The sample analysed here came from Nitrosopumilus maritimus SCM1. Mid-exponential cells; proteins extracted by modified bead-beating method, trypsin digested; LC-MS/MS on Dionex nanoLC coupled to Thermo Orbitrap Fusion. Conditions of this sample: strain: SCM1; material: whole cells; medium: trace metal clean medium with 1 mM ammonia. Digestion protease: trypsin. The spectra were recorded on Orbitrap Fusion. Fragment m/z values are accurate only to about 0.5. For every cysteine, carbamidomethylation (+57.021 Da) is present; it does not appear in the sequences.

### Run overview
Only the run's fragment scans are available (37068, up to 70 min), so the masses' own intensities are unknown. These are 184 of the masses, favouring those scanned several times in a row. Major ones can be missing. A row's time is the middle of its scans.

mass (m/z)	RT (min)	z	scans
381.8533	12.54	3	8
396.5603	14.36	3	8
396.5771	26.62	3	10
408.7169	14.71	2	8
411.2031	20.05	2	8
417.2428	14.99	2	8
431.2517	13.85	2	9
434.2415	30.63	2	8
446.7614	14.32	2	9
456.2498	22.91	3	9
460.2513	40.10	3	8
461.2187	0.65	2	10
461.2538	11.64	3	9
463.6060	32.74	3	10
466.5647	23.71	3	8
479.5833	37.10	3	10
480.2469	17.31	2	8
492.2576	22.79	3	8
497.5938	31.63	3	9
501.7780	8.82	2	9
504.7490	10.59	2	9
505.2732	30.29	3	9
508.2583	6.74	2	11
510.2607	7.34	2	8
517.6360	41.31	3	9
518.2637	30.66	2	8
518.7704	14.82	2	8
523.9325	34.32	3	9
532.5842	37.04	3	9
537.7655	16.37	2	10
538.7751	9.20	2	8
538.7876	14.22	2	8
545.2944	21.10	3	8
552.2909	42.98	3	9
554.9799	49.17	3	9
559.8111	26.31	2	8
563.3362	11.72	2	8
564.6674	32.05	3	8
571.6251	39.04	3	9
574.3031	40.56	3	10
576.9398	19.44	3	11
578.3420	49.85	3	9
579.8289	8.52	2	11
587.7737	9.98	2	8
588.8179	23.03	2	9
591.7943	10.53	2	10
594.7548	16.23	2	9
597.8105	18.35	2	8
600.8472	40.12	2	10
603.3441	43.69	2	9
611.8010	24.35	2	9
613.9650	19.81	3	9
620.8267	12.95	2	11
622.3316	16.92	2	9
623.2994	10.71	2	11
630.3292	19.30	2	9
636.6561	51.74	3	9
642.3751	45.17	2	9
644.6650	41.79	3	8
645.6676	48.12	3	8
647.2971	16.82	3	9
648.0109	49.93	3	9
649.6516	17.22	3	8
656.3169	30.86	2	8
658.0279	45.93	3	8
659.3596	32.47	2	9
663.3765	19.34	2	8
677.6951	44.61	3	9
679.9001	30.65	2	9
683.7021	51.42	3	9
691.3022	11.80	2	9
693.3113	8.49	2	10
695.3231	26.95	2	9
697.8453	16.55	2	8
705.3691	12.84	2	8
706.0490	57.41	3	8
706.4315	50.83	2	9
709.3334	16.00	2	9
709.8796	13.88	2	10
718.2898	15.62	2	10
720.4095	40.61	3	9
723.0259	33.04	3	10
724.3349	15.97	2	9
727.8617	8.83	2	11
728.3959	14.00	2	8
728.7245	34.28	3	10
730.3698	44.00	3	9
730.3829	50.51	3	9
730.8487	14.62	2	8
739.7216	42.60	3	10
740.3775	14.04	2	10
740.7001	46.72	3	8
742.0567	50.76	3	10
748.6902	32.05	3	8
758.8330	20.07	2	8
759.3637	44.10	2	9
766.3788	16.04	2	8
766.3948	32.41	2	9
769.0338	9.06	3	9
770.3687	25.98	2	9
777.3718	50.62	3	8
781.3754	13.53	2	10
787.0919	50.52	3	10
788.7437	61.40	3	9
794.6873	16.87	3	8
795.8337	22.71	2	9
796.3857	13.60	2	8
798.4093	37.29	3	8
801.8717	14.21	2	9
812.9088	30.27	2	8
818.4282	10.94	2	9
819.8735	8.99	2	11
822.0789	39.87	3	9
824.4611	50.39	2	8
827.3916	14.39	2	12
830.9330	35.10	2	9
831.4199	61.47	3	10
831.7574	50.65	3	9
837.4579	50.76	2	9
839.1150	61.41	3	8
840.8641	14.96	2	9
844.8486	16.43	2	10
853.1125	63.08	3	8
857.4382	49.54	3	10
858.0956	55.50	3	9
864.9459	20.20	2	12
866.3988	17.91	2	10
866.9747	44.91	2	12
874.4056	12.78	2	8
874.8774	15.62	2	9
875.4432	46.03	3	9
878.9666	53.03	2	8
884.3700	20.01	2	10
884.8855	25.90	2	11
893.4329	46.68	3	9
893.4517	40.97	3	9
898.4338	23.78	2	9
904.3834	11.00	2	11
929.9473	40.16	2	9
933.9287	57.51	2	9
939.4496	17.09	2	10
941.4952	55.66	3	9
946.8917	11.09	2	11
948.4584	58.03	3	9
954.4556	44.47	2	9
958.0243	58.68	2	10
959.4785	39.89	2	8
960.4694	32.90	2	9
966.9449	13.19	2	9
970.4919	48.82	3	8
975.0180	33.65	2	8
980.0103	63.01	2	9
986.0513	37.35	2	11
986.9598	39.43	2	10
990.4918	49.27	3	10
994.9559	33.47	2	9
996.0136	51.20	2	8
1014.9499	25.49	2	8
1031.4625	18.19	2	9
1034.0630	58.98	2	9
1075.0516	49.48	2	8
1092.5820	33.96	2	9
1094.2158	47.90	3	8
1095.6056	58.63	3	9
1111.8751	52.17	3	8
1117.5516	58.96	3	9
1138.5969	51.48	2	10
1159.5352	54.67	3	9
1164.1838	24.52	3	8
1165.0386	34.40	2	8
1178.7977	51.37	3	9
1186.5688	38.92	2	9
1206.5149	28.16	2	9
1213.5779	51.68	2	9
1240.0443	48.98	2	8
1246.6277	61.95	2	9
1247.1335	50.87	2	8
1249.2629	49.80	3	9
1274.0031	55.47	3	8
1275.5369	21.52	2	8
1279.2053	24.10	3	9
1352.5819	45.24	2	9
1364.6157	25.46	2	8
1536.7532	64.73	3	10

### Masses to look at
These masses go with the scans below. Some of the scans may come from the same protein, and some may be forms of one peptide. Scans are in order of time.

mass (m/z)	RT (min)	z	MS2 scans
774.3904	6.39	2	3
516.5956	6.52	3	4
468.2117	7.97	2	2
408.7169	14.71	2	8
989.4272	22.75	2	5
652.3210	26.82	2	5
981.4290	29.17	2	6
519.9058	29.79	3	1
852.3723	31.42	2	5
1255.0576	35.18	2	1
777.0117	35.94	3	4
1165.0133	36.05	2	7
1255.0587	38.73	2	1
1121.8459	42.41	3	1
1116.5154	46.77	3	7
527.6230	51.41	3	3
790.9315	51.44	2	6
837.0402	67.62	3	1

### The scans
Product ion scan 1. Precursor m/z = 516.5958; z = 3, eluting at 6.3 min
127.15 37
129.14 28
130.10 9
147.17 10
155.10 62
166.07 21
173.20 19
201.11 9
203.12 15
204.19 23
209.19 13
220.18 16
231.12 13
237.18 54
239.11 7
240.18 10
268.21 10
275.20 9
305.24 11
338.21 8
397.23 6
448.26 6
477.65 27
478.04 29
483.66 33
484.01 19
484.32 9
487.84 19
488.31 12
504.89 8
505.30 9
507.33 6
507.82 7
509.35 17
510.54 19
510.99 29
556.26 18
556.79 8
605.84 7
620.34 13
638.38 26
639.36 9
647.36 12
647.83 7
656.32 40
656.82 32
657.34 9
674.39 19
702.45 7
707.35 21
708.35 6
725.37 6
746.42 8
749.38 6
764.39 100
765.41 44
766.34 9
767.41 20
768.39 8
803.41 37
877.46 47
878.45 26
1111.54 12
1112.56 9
Suggested sequence: VHTVTDKEEGFTGK, very strong
Peak labels: y1+ 147.17, y2+ 204.19, y3+ 305.24, y5+ 509.35, y6+ 638.38, y7+ 767.41, y8++ 448.26, y10+ 1111.54, y10++ 556.26, y11++ 605.84, y12++ 656.32, y13+++ 483.66, b2+ 237.18, b3+ 338.21, y1-H2O+ 129.14, y6-H2O+ 620.34, y7-H2O+ 749.38, a2+ 209.19, parent-H2O+++ 510.99, y6+ isotope 639.36, y7+ isotope 768.39, y10+ isotope 1112.56

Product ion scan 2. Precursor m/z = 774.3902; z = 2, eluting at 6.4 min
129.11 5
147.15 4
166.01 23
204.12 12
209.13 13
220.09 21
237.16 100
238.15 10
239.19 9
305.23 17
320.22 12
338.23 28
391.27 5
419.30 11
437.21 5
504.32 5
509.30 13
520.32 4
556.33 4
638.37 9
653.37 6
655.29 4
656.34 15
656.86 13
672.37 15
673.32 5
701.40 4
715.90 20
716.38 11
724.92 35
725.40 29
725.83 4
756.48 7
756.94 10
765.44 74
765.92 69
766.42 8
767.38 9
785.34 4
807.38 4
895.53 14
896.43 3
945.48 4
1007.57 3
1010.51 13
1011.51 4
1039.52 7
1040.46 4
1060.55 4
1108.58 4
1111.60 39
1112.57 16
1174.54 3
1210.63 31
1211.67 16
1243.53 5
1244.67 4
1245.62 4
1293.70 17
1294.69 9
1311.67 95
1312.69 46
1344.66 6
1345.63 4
Same neutral mass as scan 1, in a different charge state and at about the same time. The peaks in common include that scan's y2+, y3+, y5+, y6+, y7+, y10+, y10++ and y12++.
Suggested sequence: VHTVTDKEEGFTGK, very strong
Peak labels: y1+ 147.15, y2+ 204.12, y3+ 305.23, y5+ 509.30, y6+ 638.37, y7+ 767.38, y8+ 895.53, y9+ 1010.51, y10+ 1111.60, y10++ 556.33, y11+ 1210.63, y12+ 1311.67, y12++ 656.34, y13++ 724.92, b2+ 237.16, b3+ 338.23, b4+ 437.21, b6+ 653.37, b7++ 391.27, b9+ 1039.52, b11+ 1243.53, b12+ 1344.66, b13++ 701.40, y1-H2O+ 129.11, y12-H2O+ 1293.70, y13-H2O++ 715.90, b2-NH3+ 220.09, b3-H2O+ 320.22, b4-H2O+ 419.30, b5-H2O+ 520.32, a2+ 209.13, parent-H2O++ 765.44, y8+ isotope 896.43, b9+ isotope 1040.46, y10+ isotope 1112.57, y11+ isotope 1211.67, b11+ isotope 1244.67, y12+ isotope 1312.69, b12+ isotope 1345.63

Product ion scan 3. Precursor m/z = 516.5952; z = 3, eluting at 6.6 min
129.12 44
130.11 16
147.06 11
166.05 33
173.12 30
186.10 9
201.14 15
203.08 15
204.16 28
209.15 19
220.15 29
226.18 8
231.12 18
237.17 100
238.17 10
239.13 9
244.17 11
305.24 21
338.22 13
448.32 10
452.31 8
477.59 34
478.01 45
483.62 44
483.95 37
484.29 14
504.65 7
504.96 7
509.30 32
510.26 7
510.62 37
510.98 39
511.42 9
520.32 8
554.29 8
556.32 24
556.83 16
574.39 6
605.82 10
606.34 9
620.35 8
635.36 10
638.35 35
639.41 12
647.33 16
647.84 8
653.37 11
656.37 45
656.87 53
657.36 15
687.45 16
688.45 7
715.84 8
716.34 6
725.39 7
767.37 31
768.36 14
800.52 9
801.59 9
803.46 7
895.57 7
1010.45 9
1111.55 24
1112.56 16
The same precursor as scan 1 and at about the same time. The peaks in common include that scan's y6+, y7+, y8++, y10+, y10++, y11++, y12++ and y13+++.
Suggested sequence: VHTVTDKEEGFTGK, very strong
Peak labels: y1+ 147.06, y2+ 204.16, y3+ 305.24, y4+ 452.31, y5+ 509.30, y6+ 638.35, y7+ 767.37, y8+ 895.57, y8++ 448.32, y9+ 1010.45, y10+ 1111.55, y10++ 556.32, y11++ 605.82, y12++ 656.37, y13+++ 483.62, b2+ 237.17, b3+ 338.22, b6+ 653.37, y1-H2O+ 129.12, y2-H2O+ 186.10, y6-H2O+ 620.35, y12-H2O++ 647.33, y13-H2O++ 715.84, b6-H2O+ 635.36, a2+ 209.15, parent-H2O+++ 510.98, y5+ isotope 510.26, y6+ isotope 639.41, y7+ isotope 768.36, y10+ isotope 1112.56

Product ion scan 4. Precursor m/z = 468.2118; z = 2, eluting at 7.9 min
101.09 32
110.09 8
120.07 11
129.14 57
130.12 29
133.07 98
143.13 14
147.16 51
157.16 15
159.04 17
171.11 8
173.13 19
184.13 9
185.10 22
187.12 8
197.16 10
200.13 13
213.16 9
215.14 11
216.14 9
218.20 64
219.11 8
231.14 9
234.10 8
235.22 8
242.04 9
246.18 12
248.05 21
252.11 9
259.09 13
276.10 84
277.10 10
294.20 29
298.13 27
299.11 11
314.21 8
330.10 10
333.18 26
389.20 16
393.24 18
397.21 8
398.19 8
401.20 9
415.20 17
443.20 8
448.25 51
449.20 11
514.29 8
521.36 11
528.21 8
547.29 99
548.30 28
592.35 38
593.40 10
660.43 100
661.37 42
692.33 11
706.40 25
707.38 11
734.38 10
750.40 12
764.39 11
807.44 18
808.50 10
Suggested sequence: DCLVDDAK, very strong
Peak labels: y1+ 147.16, y2+ 218.20, y3+ 333.18, y4+ 448.25, y5+ 547.29, y6+ 660.43, b2+ 276.10, b3+ 389.20, y1-H2O+ 129.14, a2+ 248.05, y4+ isotope 449.20, y5+ isotope 548.30, y6+ isotope 661.37

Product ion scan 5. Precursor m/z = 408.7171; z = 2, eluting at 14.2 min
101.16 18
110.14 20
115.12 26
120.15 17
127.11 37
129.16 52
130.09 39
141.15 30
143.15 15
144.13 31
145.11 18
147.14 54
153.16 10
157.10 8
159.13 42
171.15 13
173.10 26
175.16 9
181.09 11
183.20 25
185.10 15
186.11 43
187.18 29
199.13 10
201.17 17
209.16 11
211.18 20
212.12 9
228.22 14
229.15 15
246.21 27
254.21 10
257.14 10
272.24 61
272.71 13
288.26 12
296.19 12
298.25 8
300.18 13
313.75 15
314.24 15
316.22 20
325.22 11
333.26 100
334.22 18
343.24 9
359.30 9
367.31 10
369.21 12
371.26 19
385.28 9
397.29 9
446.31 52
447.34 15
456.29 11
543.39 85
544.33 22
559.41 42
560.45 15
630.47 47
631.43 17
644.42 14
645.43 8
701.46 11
Suggested sequence: GDTPIWK, very strong
Peak labels: y1+ 147.14, y2+ 333.26, y3+ 446.31, y4+ 543.39, y4++ 272.24, y5+ 644.42, b2+ 173.10, b4+ 371.26, y1-H2O+ 129.16, y2-NH3+ 316.22, a3+ 246.21, imm W 159.13, y3+ isotope 447.34, y4+ isotope 544.33

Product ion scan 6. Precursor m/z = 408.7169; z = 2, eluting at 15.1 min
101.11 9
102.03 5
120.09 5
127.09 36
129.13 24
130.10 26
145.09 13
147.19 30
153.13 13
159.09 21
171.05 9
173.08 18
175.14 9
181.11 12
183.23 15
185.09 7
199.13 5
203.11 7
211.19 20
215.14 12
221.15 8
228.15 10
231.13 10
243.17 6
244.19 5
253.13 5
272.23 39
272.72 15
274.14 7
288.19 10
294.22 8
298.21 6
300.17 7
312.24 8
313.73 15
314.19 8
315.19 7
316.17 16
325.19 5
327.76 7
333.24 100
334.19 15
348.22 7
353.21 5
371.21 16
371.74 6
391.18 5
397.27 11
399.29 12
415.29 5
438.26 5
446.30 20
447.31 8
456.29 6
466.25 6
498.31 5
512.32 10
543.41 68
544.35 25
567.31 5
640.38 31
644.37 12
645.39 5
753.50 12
Same precursor as scan 5. Shared peaks include scan 5's b2+, b4+, y1+, y2+, y3+, y4+, y4++ and y5+.
Suggested sequence: GDTPIWK, very strong
Peak labels: y1+ 147.19, y2+ 333.24, y3+ 446.30, y4+ 543.41, y4++ 272.23, y5+ 644.37, b2+ 173.08, b3+ 274.14, b4+ 371.21, y1-H2O+ 129.13, y1-NH3+ 130.10, y2-NH3+ 316.17, b4-H2O+ 353.21, b5-H2O+ 466.25, a2+ 145.09, a5+ 456.29, imm W 159.09, y3+ isotope 447.31, y4+ isotope 544.35, y5+ isotope 645.39

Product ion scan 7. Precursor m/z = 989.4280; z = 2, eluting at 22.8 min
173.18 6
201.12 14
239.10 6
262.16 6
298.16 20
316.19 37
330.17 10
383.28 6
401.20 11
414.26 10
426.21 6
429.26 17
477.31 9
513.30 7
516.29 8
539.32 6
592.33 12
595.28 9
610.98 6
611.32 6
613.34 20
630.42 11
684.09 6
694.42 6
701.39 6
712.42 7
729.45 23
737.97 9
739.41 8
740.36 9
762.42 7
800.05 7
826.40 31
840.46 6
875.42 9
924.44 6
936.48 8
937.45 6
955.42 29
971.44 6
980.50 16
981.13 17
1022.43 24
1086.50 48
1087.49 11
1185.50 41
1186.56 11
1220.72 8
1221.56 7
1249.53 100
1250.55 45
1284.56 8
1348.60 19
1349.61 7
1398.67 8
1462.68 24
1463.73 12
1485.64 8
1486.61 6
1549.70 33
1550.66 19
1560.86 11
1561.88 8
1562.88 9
Suggested sequence: VTDLSNVYMESM[Oxidation]DNTDK, very strong
Peak labels: y2+ 262.16, y4+ 477.31, y5+ 592.33, y6+ 739.41, y7+ 826.40, y8+ 955.42, y9+ 1086.50, y10+ 1249.53, y11+ 1348.60, y12+ 1462.68, y13+ 1549.70, b2+ 201.12, b3+ 316.19, b4+ 429.26, b5+ 516.29, b6+ 630.42, b7+ 729.45, b3-H2O+ 298.16, b6-NH3+ 613.34, b7-NH3+ 712.42, b8-NH3+ 875.42, a2+ 173.18, a7+ 701.39, parent-H2O++ 980.50, y9+ isotope 1087.49, y10+ isotope 1250.55, y11+ isotope 1349.61, y12+ isotope 1463.73, y13+ isotope 1550.66

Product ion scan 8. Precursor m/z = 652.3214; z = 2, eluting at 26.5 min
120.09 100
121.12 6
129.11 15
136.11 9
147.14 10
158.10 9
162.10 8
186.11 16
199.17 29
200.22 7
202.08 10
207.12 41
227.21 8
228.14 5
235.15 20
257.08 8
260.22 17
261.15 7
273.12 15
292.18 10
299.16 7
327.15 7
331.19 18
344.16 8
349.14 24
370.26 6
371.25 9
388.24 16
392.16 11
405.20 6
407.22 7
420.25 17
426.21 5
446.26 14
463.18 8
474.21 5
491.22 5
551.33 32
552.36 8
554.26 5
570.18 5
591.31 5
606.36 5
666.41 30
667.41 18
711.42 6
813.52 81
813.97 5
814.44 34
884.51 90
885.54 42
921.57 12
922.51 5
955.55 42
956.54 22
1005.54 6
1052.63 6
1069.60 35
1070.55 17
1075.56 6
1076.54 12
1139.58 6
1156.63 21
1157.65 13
Suggested sequence: FSNAAFDYQLK, very strong
Peak labels: y1+ 147.14, y2+ 260.22, y3+ 388.24, y4+ 551.33, y5+ 666.41, y6+ 813.52, y6++ 407.22, y7+ 884.51, y8+ 955.55, y9+ 1069.60, y10+ 1156.63, b2+ 235.15, b3+ 349.14, b4+ 420.25, b5+ 491.22, y1-H2O+ 129.11, y3-H2O+ 370.26, y3-NH3+ 371.25, y9-NH3+ 1052.63, b3-H2O+ 331.19, b5-NH3+ 474.21, a2+ 207.12, a4+ 392.16, imm Y 136.11, y4+ isotope 552.36, y7+ isotope 885.54, y8+ isotope 956.54, y9+ isotope 1070.55

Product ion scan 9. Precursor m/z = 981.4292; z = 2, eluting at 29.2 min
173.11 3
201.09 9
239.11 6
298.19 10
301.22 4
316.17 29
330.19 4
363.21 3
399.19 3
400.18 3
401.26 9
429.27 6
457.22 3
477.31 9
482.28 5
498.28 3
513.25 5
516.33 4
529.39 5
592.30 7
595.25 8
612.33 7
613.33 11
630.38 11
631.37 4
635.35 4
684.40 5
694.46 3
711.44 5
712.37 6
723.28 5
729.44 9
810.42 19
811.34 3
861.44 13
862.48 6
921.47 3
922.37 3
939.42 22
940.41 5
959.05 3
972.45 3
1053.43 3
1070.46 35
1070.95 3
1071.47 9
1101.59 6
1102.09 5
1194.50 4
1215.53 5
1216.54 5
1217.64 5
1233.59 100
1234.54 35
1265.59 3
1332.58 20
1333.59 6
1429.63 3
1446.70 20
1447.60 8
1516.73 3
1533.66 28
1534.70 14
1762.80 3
Compared with scan 7, this peptide measures about 16.00 Da lighter. Shared peaks include that scan's b2+, b3+, b4+, b5+, b6+, b7+, y4+ and y5+. Shifted by that mass: that scan's y6+ to 723.28, y7+ to 810.42, y8+ to 939.42, y9+ to 1070.46, y10+ to 1233.59.
Suggested sequence: VTDLSNVYMESMDNTDK, very strong
Peak labels: y3+ 363.21, y4+ 477.31, y5+ 592.30, y6+ 723.28, y7+ 810.42, y8+ 939.42, y9+ 1070.46, y10+ 1233.59, y11+ 1332.58, y12+ 1446.70, y13+ 1533.66, b2+ 201.09, b3+ 316.17, b4+ 429.27, b5+ 516.33, b6+ 630.38, b7+ 729.44, y8-H2O+ 921.47, y9-NH3+ 1053.43, y10-H2O+ 1215.53, y10-NH3+ 1216.54, y12-NH3+ 1429.63, y13-NH3+ 1516.73, b3-H2O+ 298.19, b5-H2O+ 498.28, b6-H2O+ 612.33, b6-NH3+ 613.33, b7-H2O+ 711.44, b7-NH3+ 712.37, a2+ 173.11, a4+ 401.26, parent-H2O++ 972.45, b6+ isotope 631.37, y7+ isotope 811.34, y8+ isotope 940.41, y10+ isotope 1234.54, y11+ isotope 1333.59, y12+ isotope 1447.60, y13+ isotope 1534.70

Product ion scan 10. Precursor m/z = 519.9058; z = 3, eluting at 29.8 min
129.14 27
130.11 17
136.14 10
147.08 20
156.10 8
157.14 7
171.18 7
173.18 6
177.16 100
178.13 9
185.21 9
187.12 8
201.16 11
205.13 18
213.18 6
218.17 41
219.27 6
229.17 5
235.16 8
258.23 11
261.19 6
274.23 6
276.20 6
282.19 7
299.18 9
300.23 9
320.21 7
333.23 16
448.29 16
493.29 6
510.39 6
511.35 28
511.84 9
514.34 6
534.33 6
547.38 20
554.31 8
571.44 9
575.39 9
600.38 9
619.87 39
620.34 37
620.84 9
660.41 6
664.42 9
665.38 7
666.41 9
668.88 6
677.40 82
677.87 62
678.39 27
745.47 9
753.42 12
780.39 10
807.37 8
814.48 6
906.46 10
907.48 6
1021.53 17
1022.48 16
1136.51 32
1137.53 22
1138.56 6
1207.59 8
Compared with scan 4, the neutral mass is about 622.29 Da heavier. Recurring here: that scan's y1+, y2+, y3+, y4+, y5+ and y6+.
Suggested sequence: GFDFRDCLVDDAK, very strong
Peak labels: y1+ 147.08, y2+ 218.17, y3+ 333.23, y4+ 448.29, y5+ 547.38, y5++ 274.23, y6+ 660.41, y10++ 619.87, y11++ 677.40, b2+ 205.13, b3+ 320.21, y1-H2O+ 129.14, y2-NH3+ 201.16, b2-H2O+ 187.12, b10-H2O+ 1207.59, a2+ 177.16

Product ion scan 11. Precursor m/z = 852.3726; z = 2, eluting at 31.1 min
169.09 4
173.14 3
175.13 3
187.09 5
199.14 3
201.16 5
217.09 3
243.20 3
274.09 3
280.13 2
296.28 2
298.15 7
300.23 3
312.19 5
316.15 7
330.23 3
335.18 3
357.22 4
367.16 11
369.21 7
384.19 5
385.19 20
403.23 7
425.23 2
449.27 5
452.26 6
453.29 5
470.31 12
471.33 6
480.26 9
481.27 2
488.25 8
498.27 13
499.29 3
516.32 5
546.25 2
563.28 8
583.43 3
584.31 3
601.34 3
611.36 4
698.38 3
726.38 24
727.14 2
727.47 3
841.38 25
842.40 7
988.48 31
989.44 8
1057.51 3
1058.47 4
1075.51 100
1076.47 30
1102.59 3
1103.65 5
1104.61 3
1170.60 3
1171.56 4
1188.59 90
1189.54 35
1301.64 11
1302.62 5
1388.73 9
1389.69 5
Suggested sequence: EGESILSFDYNNCR, very strong
Peak labels: y1+ 175.13, y2+ 335.18, y3+ 449.27, y4+ 563.28, y5+ 726.38, y6+ 841.38, y7+ 988.48, y8+ 1075.51, y9+ 1188.59, y10+ 1301.64, y11+ 1388.73, b2+ 187.09, b3+ 316.15, b4+ 403.23, b5+ 516.32, y4-NH3+ 546.25, y8-H2O+ 1057.51, y8-NH3+ 1058.47, y9-H2O+ 1170.60, y9-NH3+ 1171.56, b2-H2O+ 169.09, b3-H2O+ 298.15, b4-H2O+ 385.19, b5-H2O+ 498.27, b6-H2O+ 611.36, b7-H2O+ 698.38, a5+ 488.25, a6+ 601.34, y6+ isotope 842.40, y7+ isotope 989.44, y8+ isotope 1076.47, y9+ isotope 1189.54, y10+ isotope 1302.62, y11+ isotope 1389.69

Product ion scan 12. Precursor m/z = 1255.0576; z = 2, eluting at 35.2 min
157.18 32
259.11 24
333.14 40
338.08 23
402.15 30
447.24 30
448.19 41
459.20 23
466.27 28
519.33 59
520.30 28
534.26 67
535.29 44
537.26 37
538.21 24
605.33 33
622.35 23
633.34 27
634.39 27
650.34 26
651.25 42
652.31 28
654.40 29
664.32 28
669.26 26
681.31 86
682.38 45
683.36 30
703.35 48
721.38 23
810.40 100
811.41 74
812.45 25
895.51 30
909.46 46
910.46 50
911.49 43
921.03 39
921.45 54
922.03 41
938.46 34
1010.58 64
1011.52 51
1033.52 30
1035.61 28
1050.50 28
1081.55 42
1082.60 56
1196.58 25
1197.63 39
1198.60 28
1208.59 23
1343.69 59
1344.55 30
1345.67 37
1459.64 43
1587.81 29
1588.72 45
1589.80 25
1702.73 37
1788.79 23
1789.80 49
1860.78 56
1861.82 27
Suggested sequence: AISGTGYASNEDFDATVEFSNGEK, very strong
Peak labels: y3+ 333.14, y4+ 447.24, y5+ 534.26, y6+ 681.31, y7+ 810.40, y8+ 909.46, y9+ 1010.58, y10+ 1081.55, y11+ 1196.58, y12+ 1343.69, y14+ 1587.81, y16+ 1788.79, b7+ 650.34, b8+ 721.38, y2-NH3+ 259.11, y6-NH3+ 664.32, b7-NH3+ 633.34, b8-H2O+ 703.35, b11-H2O+ 1033.52, a2+ 157.18, a5+ 402.15, a6+ 459.20, a7+ 622.35, y6+ isotope 682.38, y9+ isotope 1011.52, y12+ isotope 1344.55

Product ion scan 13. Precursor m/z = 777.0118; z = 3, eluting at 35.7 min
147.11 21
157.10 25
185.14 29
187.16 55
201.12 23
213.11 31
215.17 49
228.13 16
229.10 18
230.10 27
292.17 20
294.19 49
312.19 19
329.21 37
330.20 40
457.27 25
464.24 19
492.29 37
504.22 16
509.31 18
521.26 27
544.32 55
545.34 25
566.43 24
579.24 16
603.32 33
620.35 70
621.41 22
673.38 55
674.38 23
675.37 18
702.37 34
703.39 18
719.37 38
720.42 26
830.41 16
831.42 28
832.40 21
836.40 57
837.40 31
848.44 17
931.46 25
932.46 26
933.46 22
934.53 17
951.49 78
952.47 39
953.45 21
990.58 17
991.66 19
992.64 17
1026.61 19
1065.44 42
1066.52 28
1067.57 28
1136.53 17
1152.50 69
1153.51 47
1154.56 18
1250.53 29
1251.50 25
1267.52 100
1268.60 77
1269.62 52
Suggested sequence: VDNYQVETLDSNDYESYFK, very strong
Peak labels: y1+ 147.11, y2+ 294.19, y3+ 457.27, y3++ 229.10, y4+ 544.32, y5+ 673.38, y6+ 836.40, y7+ 951.49, y8+ 1065.44, y9+ 1152.50, y10+ 1267.52, b2+ 215.17, b3+ 329.21, b4+ 492.29, b5+ 620.35, b6+ 719.37, b7+ 848.44, y10-NH3+ 1250.53, b3-NH3+ 312.19, b5-NH3+ 603.32, b6-NH3+ 702.37, b7-H2O+ 830.41, b7-NH3+ 831.42, b8-H2O+ 931.46, b8-NH3+ 932.46, a2+ 187.16, a4+ 464.24, y4+ isotope 545.34, b5+ isotope 621.41, y5+ isotope 674.38, b6-NH3+ isotope 703.39, y6+ isotope 837.40, y7+ isotope 952.47, y8+ isotope 1066.52, y9+ isotope 1153.51, y10-NH3+ isotope 1251.50, y10+ isotope 1268.60

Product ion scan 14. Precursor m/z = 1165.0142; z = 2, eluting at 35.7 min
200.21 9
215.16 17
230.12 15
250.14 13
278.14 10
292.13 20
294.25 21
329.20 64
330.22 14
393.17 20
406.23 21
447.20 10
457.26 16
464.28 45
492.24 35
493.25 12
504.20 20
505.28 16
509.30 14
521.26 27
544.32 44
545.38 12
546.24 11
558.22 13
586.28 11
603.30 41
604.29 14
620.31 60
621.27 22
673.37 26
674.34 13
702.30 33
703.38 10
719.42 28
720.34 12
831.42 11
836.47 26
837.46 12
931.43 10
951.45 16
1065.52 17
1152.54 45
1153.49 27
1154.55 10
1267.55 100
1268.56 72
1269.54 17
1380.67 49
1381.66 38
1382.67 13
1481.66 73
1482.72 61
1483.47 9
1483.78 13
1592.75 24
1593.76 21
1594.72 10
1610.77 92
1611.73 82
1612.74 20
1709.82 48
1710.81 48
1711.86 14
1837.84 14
The same neutral mass as scan 13, at another charge and at about the same time. Shared peaks include that scan's y3+, y4+, y5+, y6+, y7+, y8+, y9+ and y10+.
Suggested sequence: VDNYQVETLDSNDYESYFK, very strong
Peak labels: y2+ 294.25, y3+ 457.26, y4+ 544.32, y5+ 673.37, y6+ 836.47, y7+ 951.45, y8+ 1065.52, y9+ 1152.54, y10+ 1267.55, y11+ 1380.67, y12+ 1481.66, y13+ 1610.77, y14+ 1709.82, y15+ 1837.84, b2+ 215.16, b3+ 329.20, b4+ 492.24, b5+ 620.31, b6+ 719.42, y13-H2O+ 1592.75, b5-NH3+ 603.30, b6-NH3+ 702.30, b7-NH3+ 831.42, b8-H2O+ 931.43, a4+ 464.28, b4+ isotope 493.25, y4+ isotope 545.38, b5-NH3+ isotope 604.29, b5+ isotope 621.27, y5+ isotope 674.34, b6-NH3+ isotope 703.38, b6+ isotope 720.34, y6+ isotope 837.46, y9+ isotope 1153.49, y10+ isotope 1268.56, y11+ isotope 1381.66, y12+ isotope 1482.72, y13-H2O+ isotope 1593.76, y13+ isotope 1611.73, y14+ isotope 1710.81

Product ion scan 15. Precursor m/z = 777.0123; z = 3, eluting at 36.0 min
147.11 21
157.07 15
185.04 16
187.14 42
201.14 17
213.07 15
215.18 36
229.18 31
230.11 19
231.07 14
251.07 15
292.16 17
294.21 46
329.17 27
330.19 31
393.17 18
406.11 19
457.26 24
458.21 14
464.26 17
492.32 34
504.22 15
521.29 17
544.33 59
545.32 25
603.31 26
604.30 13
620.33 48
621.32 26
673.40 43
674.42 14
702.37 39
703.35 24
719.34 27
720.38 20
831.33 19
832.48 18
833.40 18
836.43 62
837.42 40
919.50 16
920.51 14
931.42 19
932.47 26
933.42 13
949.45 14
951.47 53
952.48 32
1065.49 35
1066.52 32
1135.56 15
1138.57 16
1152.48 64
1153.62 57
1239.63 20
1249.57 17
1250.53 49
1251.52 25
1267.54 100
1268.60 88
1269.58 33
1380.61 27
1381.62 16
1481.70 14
Same neutral mass as scan 14, at another charge and at about the same time. Recurring here: that scan's y5+, y6+, y7+, y8+, y9+, y10+, y11+ and y12+.
Suggested sequence: VDNYQVETLDSNDYESYFK, very strong
Peak labels: y1+ 147.11, y2+ 294.21, y3+ 457.26, y3++ 229.18, y4+ 544.33, y5+ 673.40, y6+ 836.43, y7+ 951.47, y8+ 1065.49, y9+ 1152.48, y10+ 1267.54, y11+ 1380.61, y12+ 1481.70, y15++ 919.50, b2+ 215.18, b3+ 329.17, b4+ 492.32, b5+ 620.33, b6+ 719.34, b8+ 949.45, y10-H2O+ 1249.57, b5-NH3+ 603.31, b6-NH3+ 702.37, b7-NH3+ 831.33, b8-H2O+ 931.42, b8-NH3+ 932.47, a2+ 187.14, a4+ 464.26, y4+ isotope 545.32, b5-NH3+ isotope 604.30, b5+ isotope 621.32, y5+ isotope 674.42, y6+ isotope 837.42, y7+ isotope 952.48, y9+ isotope 1153.62, y10+ isotope 1268.60, y11+ isotope 1381.62

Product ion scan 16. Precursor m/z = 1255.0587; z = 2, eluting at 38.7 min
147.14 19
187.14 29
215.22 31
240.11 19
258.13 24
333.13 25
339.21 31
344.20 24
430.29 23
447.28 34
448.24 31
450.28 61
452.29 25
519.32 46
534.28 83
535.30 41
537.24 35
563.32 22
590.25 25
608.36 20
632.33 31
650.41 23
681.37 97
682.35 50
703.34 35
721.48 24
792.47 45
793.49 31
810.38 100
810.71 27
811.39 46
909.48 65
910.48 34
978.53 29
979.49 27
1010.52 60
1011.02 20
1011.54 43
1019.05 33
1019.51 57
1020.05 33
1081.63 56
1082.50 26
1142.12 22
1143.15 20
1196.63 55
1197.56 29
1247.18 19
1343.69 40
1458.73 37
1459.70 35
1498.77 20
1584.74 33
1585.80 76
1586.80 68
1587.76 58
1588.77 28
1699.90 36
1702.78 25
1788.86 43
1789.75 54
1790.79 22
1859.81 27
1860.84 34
Same precursor as scan 12, but 4 min later. Recurring here: scan 12's y7+, y8+, y9+, y10+, y11+, y12+, y14+ and y16+.
Suggested sequence: AISGTGYASNEDFDATVEFSNGEK, very strong
Peak labels: y1+ 147.14, y3+ 333.13, y4+ 447.28, y5+ 534.28, y6+ 681.37, y7+ 810.38, y8+ 909.48, y9+ 1010.52, y10+ 1081.63, y11+ 1196.63, y12+ 1343.69, y13+ 1458.73, y14+ 1587.76, y16+ 1788.86, y17+ 1859.81, b5+ 430.29, b7+ 650.41, b8+ 721.48, b17+ 1699.90, y2-H2O+ 258.13, y7-H2O+ 792.47, b7-H2O+ 632.33, b8-H2O+ 703.34, y6+ isotope 682.35, y8+ isotope 910.48, y10+ isotope 1082.50, y11+ isotope 1197.56, y13+ isotope 1459.70, y14+ isotope 1588.77, y16+ isotope 1789.75, y17+ isotope 1860.84

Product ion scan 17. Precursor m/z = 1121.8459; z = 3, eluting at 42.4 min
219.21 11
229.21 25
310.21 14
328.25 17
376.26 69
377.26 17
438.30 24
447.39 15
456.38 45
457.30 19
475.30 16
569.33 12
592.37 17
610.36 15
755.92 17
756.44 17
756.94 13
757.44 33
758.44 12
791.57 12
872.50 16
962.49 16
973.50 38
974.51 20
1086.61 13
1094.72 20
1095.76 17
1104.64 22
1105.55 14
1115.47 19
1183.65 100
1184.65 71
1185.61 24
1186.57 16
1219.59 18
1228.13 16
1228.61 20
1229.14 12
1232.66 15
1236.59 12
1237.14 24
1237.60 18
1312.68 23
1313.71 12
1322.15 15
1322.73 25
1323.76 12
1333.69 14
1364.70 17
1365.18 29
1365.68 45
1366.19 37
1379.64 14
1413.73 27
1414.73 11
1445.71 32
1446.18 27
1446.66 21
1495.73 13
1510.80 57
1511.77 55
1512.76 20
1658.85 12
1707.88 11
Suggested sequence: IDFVCSGITSNHEFVM[Oxidation]PTEPITDFGDSGFK, very strong
Peak labels: y4+ 438.30, y6+ 610.36, y7+ 757.44, y8+ 872.50, y9+ 973.50, y10+ 1086.61, y11+ 1183.65, y12+ 1312.68, y13+ 1413.73, y14+ 1510.80, y14++ 755.92, y22++ 1236.59, y25++ 1365.18, b2+ 229.21, b3+ 376.26, b4+ 475.30, b22-H2O++ 1237.60, y6-H2O+ or y11++ 592.37, b3+ isotope 377.26, y7+ isotope 758.44, y9+ isotope 974.51, y11+ isotope 1184.65, y13+ isotope 1414.73, y14+ isotope 1511.77

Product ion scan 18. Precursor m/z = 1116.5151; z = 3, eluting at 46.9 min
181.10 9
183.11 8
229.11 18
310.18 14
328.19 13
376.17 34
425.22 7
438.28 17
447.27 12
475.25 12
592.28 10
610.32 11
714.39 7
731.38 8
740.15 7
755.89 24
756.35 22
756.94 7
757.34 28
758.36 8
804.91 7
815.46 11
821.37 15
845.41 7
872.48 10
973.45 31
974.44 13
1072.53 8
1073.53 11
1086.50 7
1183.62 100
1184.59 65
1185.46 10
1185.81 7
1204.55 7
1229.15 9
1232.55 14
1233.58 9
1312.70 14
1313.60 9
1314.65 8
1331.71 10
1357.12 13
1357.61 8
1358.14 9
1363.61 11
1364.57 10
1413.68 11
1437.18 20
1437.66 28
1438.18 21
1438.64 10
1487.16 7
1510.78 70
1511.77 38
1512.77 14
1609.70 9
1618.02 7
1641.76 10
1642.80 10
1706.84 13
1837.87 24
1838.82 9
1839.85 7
Compared with scan 17, this peptide measures about 15.99 Da lighter. Shared peaks include scan 17's y8+, y9+, y10+, y11+, y12+, y13+, y14+ and y14++. Moved by the same mass, divided by the ion's charge: that scan's y25++ to 1357.12.
Suggested sequence: IDFVCSGITSNHEFVMPTEPITDFGDSGFK, very strong
Peak labels: y4+ 438.28, y6+ 610.32, y7+ 757.34, y8+ 872.48, y9+ 973.45, y10+ 1086.50, y11+ 1183.62, y12+ 1312.70, y13+ 1413.68, y14+ 1510.78, y14++ 755.89, y15+ 1641.76, y15++ 821.37, y25++ 1357.12, y26++ 1437.18, y27++ 1487.16, y29++ 1618.02, b2+ 229.11, b3+ 376.17, b4+ 475.25, b12+ 1331.71, b15+ 1706.84, b16+ 1837.87, y6-H2O+ or y11++ 592.28, y7+ isotope 758.36, y9+ isotope 974.44, y11+ isotope 1184.59, y14+ isotope 1511.77, y15+ isotope 1642.80, b16+ isotope 1838.82

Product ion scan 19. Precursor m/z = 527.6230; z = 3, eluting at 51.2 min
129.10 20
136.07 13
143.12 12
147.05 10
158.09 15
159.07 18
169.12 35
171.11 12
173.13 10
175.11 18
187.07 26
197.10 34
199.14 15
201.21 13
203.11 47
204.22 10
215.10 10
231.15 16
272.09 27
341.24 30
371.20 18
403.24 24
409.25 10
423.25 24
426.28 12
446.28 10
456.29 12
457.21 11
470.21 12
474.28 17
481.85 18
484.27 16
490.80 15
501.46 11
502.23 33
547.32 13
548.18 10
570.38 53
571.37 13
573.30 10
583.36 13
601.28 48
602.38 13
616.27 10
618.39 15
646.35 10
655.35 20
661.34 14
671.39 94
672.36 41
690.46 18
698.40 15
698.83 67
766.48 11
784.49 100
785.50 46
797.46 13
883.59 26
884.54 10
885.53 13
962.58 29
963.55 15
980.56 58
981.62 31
Suggested sequence: MVGDVVPVLTFTFR, very strong
Peak labels: y1+ 175.11, y3+ 423.25, y4+ 570.38, y5+ 671.39, y6+ 784.49, y7+ 883.59, y8+ 980.56, y8++ 490.80, b2+ 231.15, b4+ 403.24, b5+ 502.23, b6+ 601.28, b7+ 698.40, b8+ 797.46, y1-NH3+ 158.09, y6-H2O+ 766.48, b5-H2O+ 484.27, b6-H2O+ 583.36, a2+ 203.11, a5+ 474.28, a6+ 573.30, y4+ isotope 571.37, b6+ isotope 602.38, y5+ isotope 672.36, y6+ isotope 785.50, y7+ isotope 884.54, y8+ isotope 981.62

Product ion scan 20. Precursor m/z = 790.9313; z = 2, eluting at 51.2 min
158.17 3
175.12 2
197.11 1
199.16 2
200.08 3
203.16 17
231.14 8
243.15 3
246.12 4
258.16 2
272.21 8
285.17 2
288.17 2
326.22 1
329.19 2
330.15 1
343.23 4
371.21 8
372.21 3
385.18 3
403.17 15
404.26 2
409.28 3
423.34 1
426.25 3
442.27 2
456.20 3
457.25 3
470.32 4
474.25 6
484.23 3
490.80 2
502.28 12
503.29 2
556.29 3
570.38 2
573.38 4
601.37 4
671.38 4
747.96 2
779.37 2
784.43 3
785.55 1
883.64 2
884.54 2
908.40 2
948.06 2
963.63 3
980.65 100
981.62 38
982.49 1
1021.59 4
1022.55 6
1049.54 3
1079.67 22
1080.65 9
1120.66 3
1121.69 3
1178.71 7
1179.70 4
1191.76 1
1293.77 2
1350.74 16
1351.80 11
Same neutral mass as scan 19, in a different charge state and at about the same time. The peaks in common include that scan's b6+, y1+, y3+, y4+, y5+, y6+, y7+ and y8+.
Suggested sequence: MVGDVVPVLTFTFR, very strong
Peak labels: y1+ 175.12, y3+ 423.34, y4+ 570.38, y5+ 671.38, y6+ 784.43, y7+ 883.64, y8+ 980.65, y9+ 1079.67, y10+ 1178.71, y11+ 1293.77, y12+ 1350.74, b2+ 231.14, b3+ 288.17, b4+ 403.17, b5+ 502.28, b6+ 601.37, y1-NH3+ 158.17, y8-NH3+ 963.63, b4-H2O+ 385.18, b5-H2O+ 484.23, a2+ 203.16, a5+ 474.25, a6+ 573.38, b4+ isotope 404.26, b5+ isotope 503.29, y6+ isotope 785.55, y8+ isotope 981.62, y9+ isotope 1080.65, y10+ isotope 1179.70, y12+ isotope 1351.80

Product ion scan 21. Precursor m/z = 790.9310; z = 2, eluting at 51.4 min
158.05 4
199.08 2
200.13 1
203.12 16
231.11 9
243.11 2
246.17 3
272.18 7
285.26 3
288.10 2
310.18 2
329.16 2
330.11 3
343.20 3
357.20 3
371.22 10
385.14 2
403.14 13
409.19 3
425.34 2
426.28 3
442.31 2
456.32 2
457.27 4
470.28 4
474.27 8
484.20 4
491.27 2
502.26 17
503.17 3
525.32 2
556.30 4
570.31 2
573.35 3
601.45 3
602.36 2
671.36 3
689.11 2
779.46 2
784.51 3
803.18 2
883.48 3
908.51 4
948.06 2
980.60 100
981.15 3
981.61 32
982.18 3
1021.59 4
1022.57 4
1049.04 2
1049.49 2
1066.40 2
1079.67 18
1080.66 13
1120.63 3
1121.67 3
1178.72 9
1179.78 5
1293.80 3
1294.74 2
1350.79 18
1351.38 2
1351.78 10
Same neutral mass as scan 19, in a different charge state and at about the same time. The peaks in common include that scan's b4+, b5+, b6+, y4+, y5+, y6+, y7+ and y8+.
Suggested sequence: MVGDVVPVLTFTFR, very strong
Peak labels: y4+ 570.31, y5+ 671.36, y6+ 784.51, y7+ 883.48, y8+ 980.60, y9+ 1079.67, y10+ 1178.72, y11+ 1293.80, y12+ 1350.79, b2+ 231.11, b3+ 288.10, b4+ 403.14, b5+ 502.26, b6+ 601.45, y1-NH3+ 158.05, b4-H2O+ 385.14, b5-H2O+ 484.20, b8-H2O+ 779.46, a2+ 203.12, a5+ 474.27, a6+ 573.35, b5+ isotope 503.17, y9+ isotope 1080.66, y10+ isotope 1179.78, y11+ isotope 1294.74

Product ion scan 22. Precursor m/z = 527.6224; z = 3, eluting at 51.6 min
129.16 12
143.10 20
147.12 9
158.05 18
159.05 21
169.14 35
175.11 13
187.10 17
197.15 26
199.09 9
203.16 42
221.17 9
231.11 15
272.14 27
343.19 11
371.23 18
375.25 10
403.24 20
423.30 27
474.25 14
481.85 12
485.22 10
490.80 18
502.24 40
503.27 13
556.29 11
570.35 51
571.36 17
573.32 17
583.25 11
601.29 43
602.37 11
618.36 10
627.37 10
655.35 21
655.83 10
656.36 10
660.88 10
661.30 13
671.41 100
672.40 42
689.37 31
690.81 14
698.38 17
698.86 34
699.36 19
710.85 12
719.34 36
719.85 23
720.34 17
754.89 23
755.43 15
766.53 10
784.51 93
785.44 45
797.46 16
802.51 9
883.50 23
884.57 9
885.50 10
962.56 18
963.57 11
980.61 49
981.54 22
The same precursor as scan 19 and at about the same time. Shared peaks include scan 19's y1+, y3+, y4+, y5+, y6+, y7+, y8+ and y8++.
Suggested sequence: MVGDVVPVLTFTFR, very strong
Peak labels: y1+ 175.11, y3+ 423.30, y4+ 570.35, y5+ 671.41, y6+ 784.51, y7+ 883.50, y8+ 980.61, y8++ 490.80, b2+ 231.11, b4+ 403.24, b5+ 502.24, b6+ 601.29, b7+ 698.38, b8+ 797.46, a2+ 203.16, a4+ 375.25, a5+ 474.25, a6+ 573.32, b5+ isotope 503.27, y4+ isotope 571.36, b6+ isotope 602.37, y5+ isotope 672.40, y6+ isotope 785.44, y7+ isotope 884.57, y8+ isotope 981.54

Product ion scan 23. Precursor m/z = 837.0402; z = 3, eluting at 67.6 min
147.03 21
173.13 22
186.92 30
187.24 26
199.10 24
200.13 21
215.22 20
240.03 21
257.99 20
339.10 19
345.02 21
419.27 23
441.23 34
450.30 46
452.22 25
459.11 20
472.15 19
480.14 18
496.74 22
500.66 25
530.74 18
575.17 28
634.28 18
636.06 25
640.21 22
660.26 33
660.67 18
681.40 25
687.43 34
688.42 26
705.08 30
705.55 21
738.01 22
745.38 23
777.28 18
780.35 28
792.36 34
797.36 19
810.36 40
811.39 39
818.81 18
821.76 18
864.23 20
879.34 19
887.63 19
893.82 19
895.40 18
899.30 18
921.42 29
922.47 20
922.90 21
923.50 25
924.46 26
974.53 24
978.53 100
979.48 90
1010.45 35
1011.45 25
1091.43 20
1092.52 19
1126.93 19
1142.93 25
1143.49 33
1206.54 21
The same neutral mass as scan 12, at another charge, but 32 min later. The peaks in common include scan 12's y6+, y7+ and y9+.
Suggested sequence: AISGTGYASNEDFDATVEFSNGEK, strong
Peak labels: y1+ 147.03, y6+ 681.40, y7+ 810.36, y9+ 1010.45, y20++ 1091.43, a9+ 780.35, y9+ isotope 1011.45

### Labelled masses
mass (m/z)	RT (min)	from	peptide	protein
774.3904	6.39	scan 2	VHTVTDKEEGFTGK	Uncharacterized protein (A9A188)
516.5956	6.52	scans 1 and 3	VHTVTDKEEGFTGK	Uncharacterized protein (A9A188)
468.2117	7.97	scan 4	DCLVDDAK	Uncharacterized protein (A9A188)
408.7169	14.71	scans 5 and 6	GDTPIWK	Uncharacterized protein (A9A188)
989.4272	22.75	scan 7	VTDLSNVYMESM[Oxidation]DNTDK	Uncharacterized protein (A9A188)
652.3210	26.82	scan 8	FSNAAFDYQLK	Uncharacterized protein (A9A188)
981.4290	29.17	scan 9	VTDLSNVYMESMDNTDK	Uncharacterized protein (A9A188)
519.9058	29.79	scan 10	GFDFRDCLVDDAK	Uncharacterized protein (A9A188)
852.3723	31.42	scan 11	EGESILSFDYNNCR	Uncharacterized protein (A9A188)
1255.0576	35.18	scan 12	AISGTGYASNEDFDATVEFSNGEK	Uncharacterized protein (A9A188)
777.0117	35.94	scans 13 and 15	VDNYQVETLDSNDYESYFK	Uncharacterized protein (A9A188)
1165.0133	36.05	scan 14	VDNYQVETLDSNDYESYFK	Uncharacterized protein (A9A188)
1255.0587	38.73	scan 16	AISGTGYASNEDFDATVEFSNGEK	Uncharacterized protein (A9A188)
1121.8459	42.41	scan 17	IDFVCSGITSNHEFVM[Oxidation]PTEPITDFGDSGFK	Uncharacterized protein (A9A188)
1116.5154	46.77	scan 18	IDFVCSGITSNHEFVMPTEPITDFGDSGFK	Uncharacterized protein (A9A188)
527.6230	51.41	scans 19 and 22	MVGDVVPVLTFTFR	Uncharacterized protein (A9A188)
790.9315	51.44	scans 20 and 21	MVGDVVPVLTFTFR	Uncharacterized protein (A9A188)
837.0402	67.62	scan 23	AISGTGYASNEDFDATVEFSNGEK	Uncharacterized protein (A9A188)

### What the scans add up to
- Scans 1, 2, 3, 4, 5, 6, 7, 8, 9, 10, 11, 12, 13, 14, 15, 16, 17, 18, 19, 20, 21, 22 and 23: 11 peptides of Uncharacterized protein (Nmar_0478, A9A188). These scans cover residues 38-51, 100-110, 121-153, 163-192, 255-278, 282-308 and 336-359 of its 543 residues.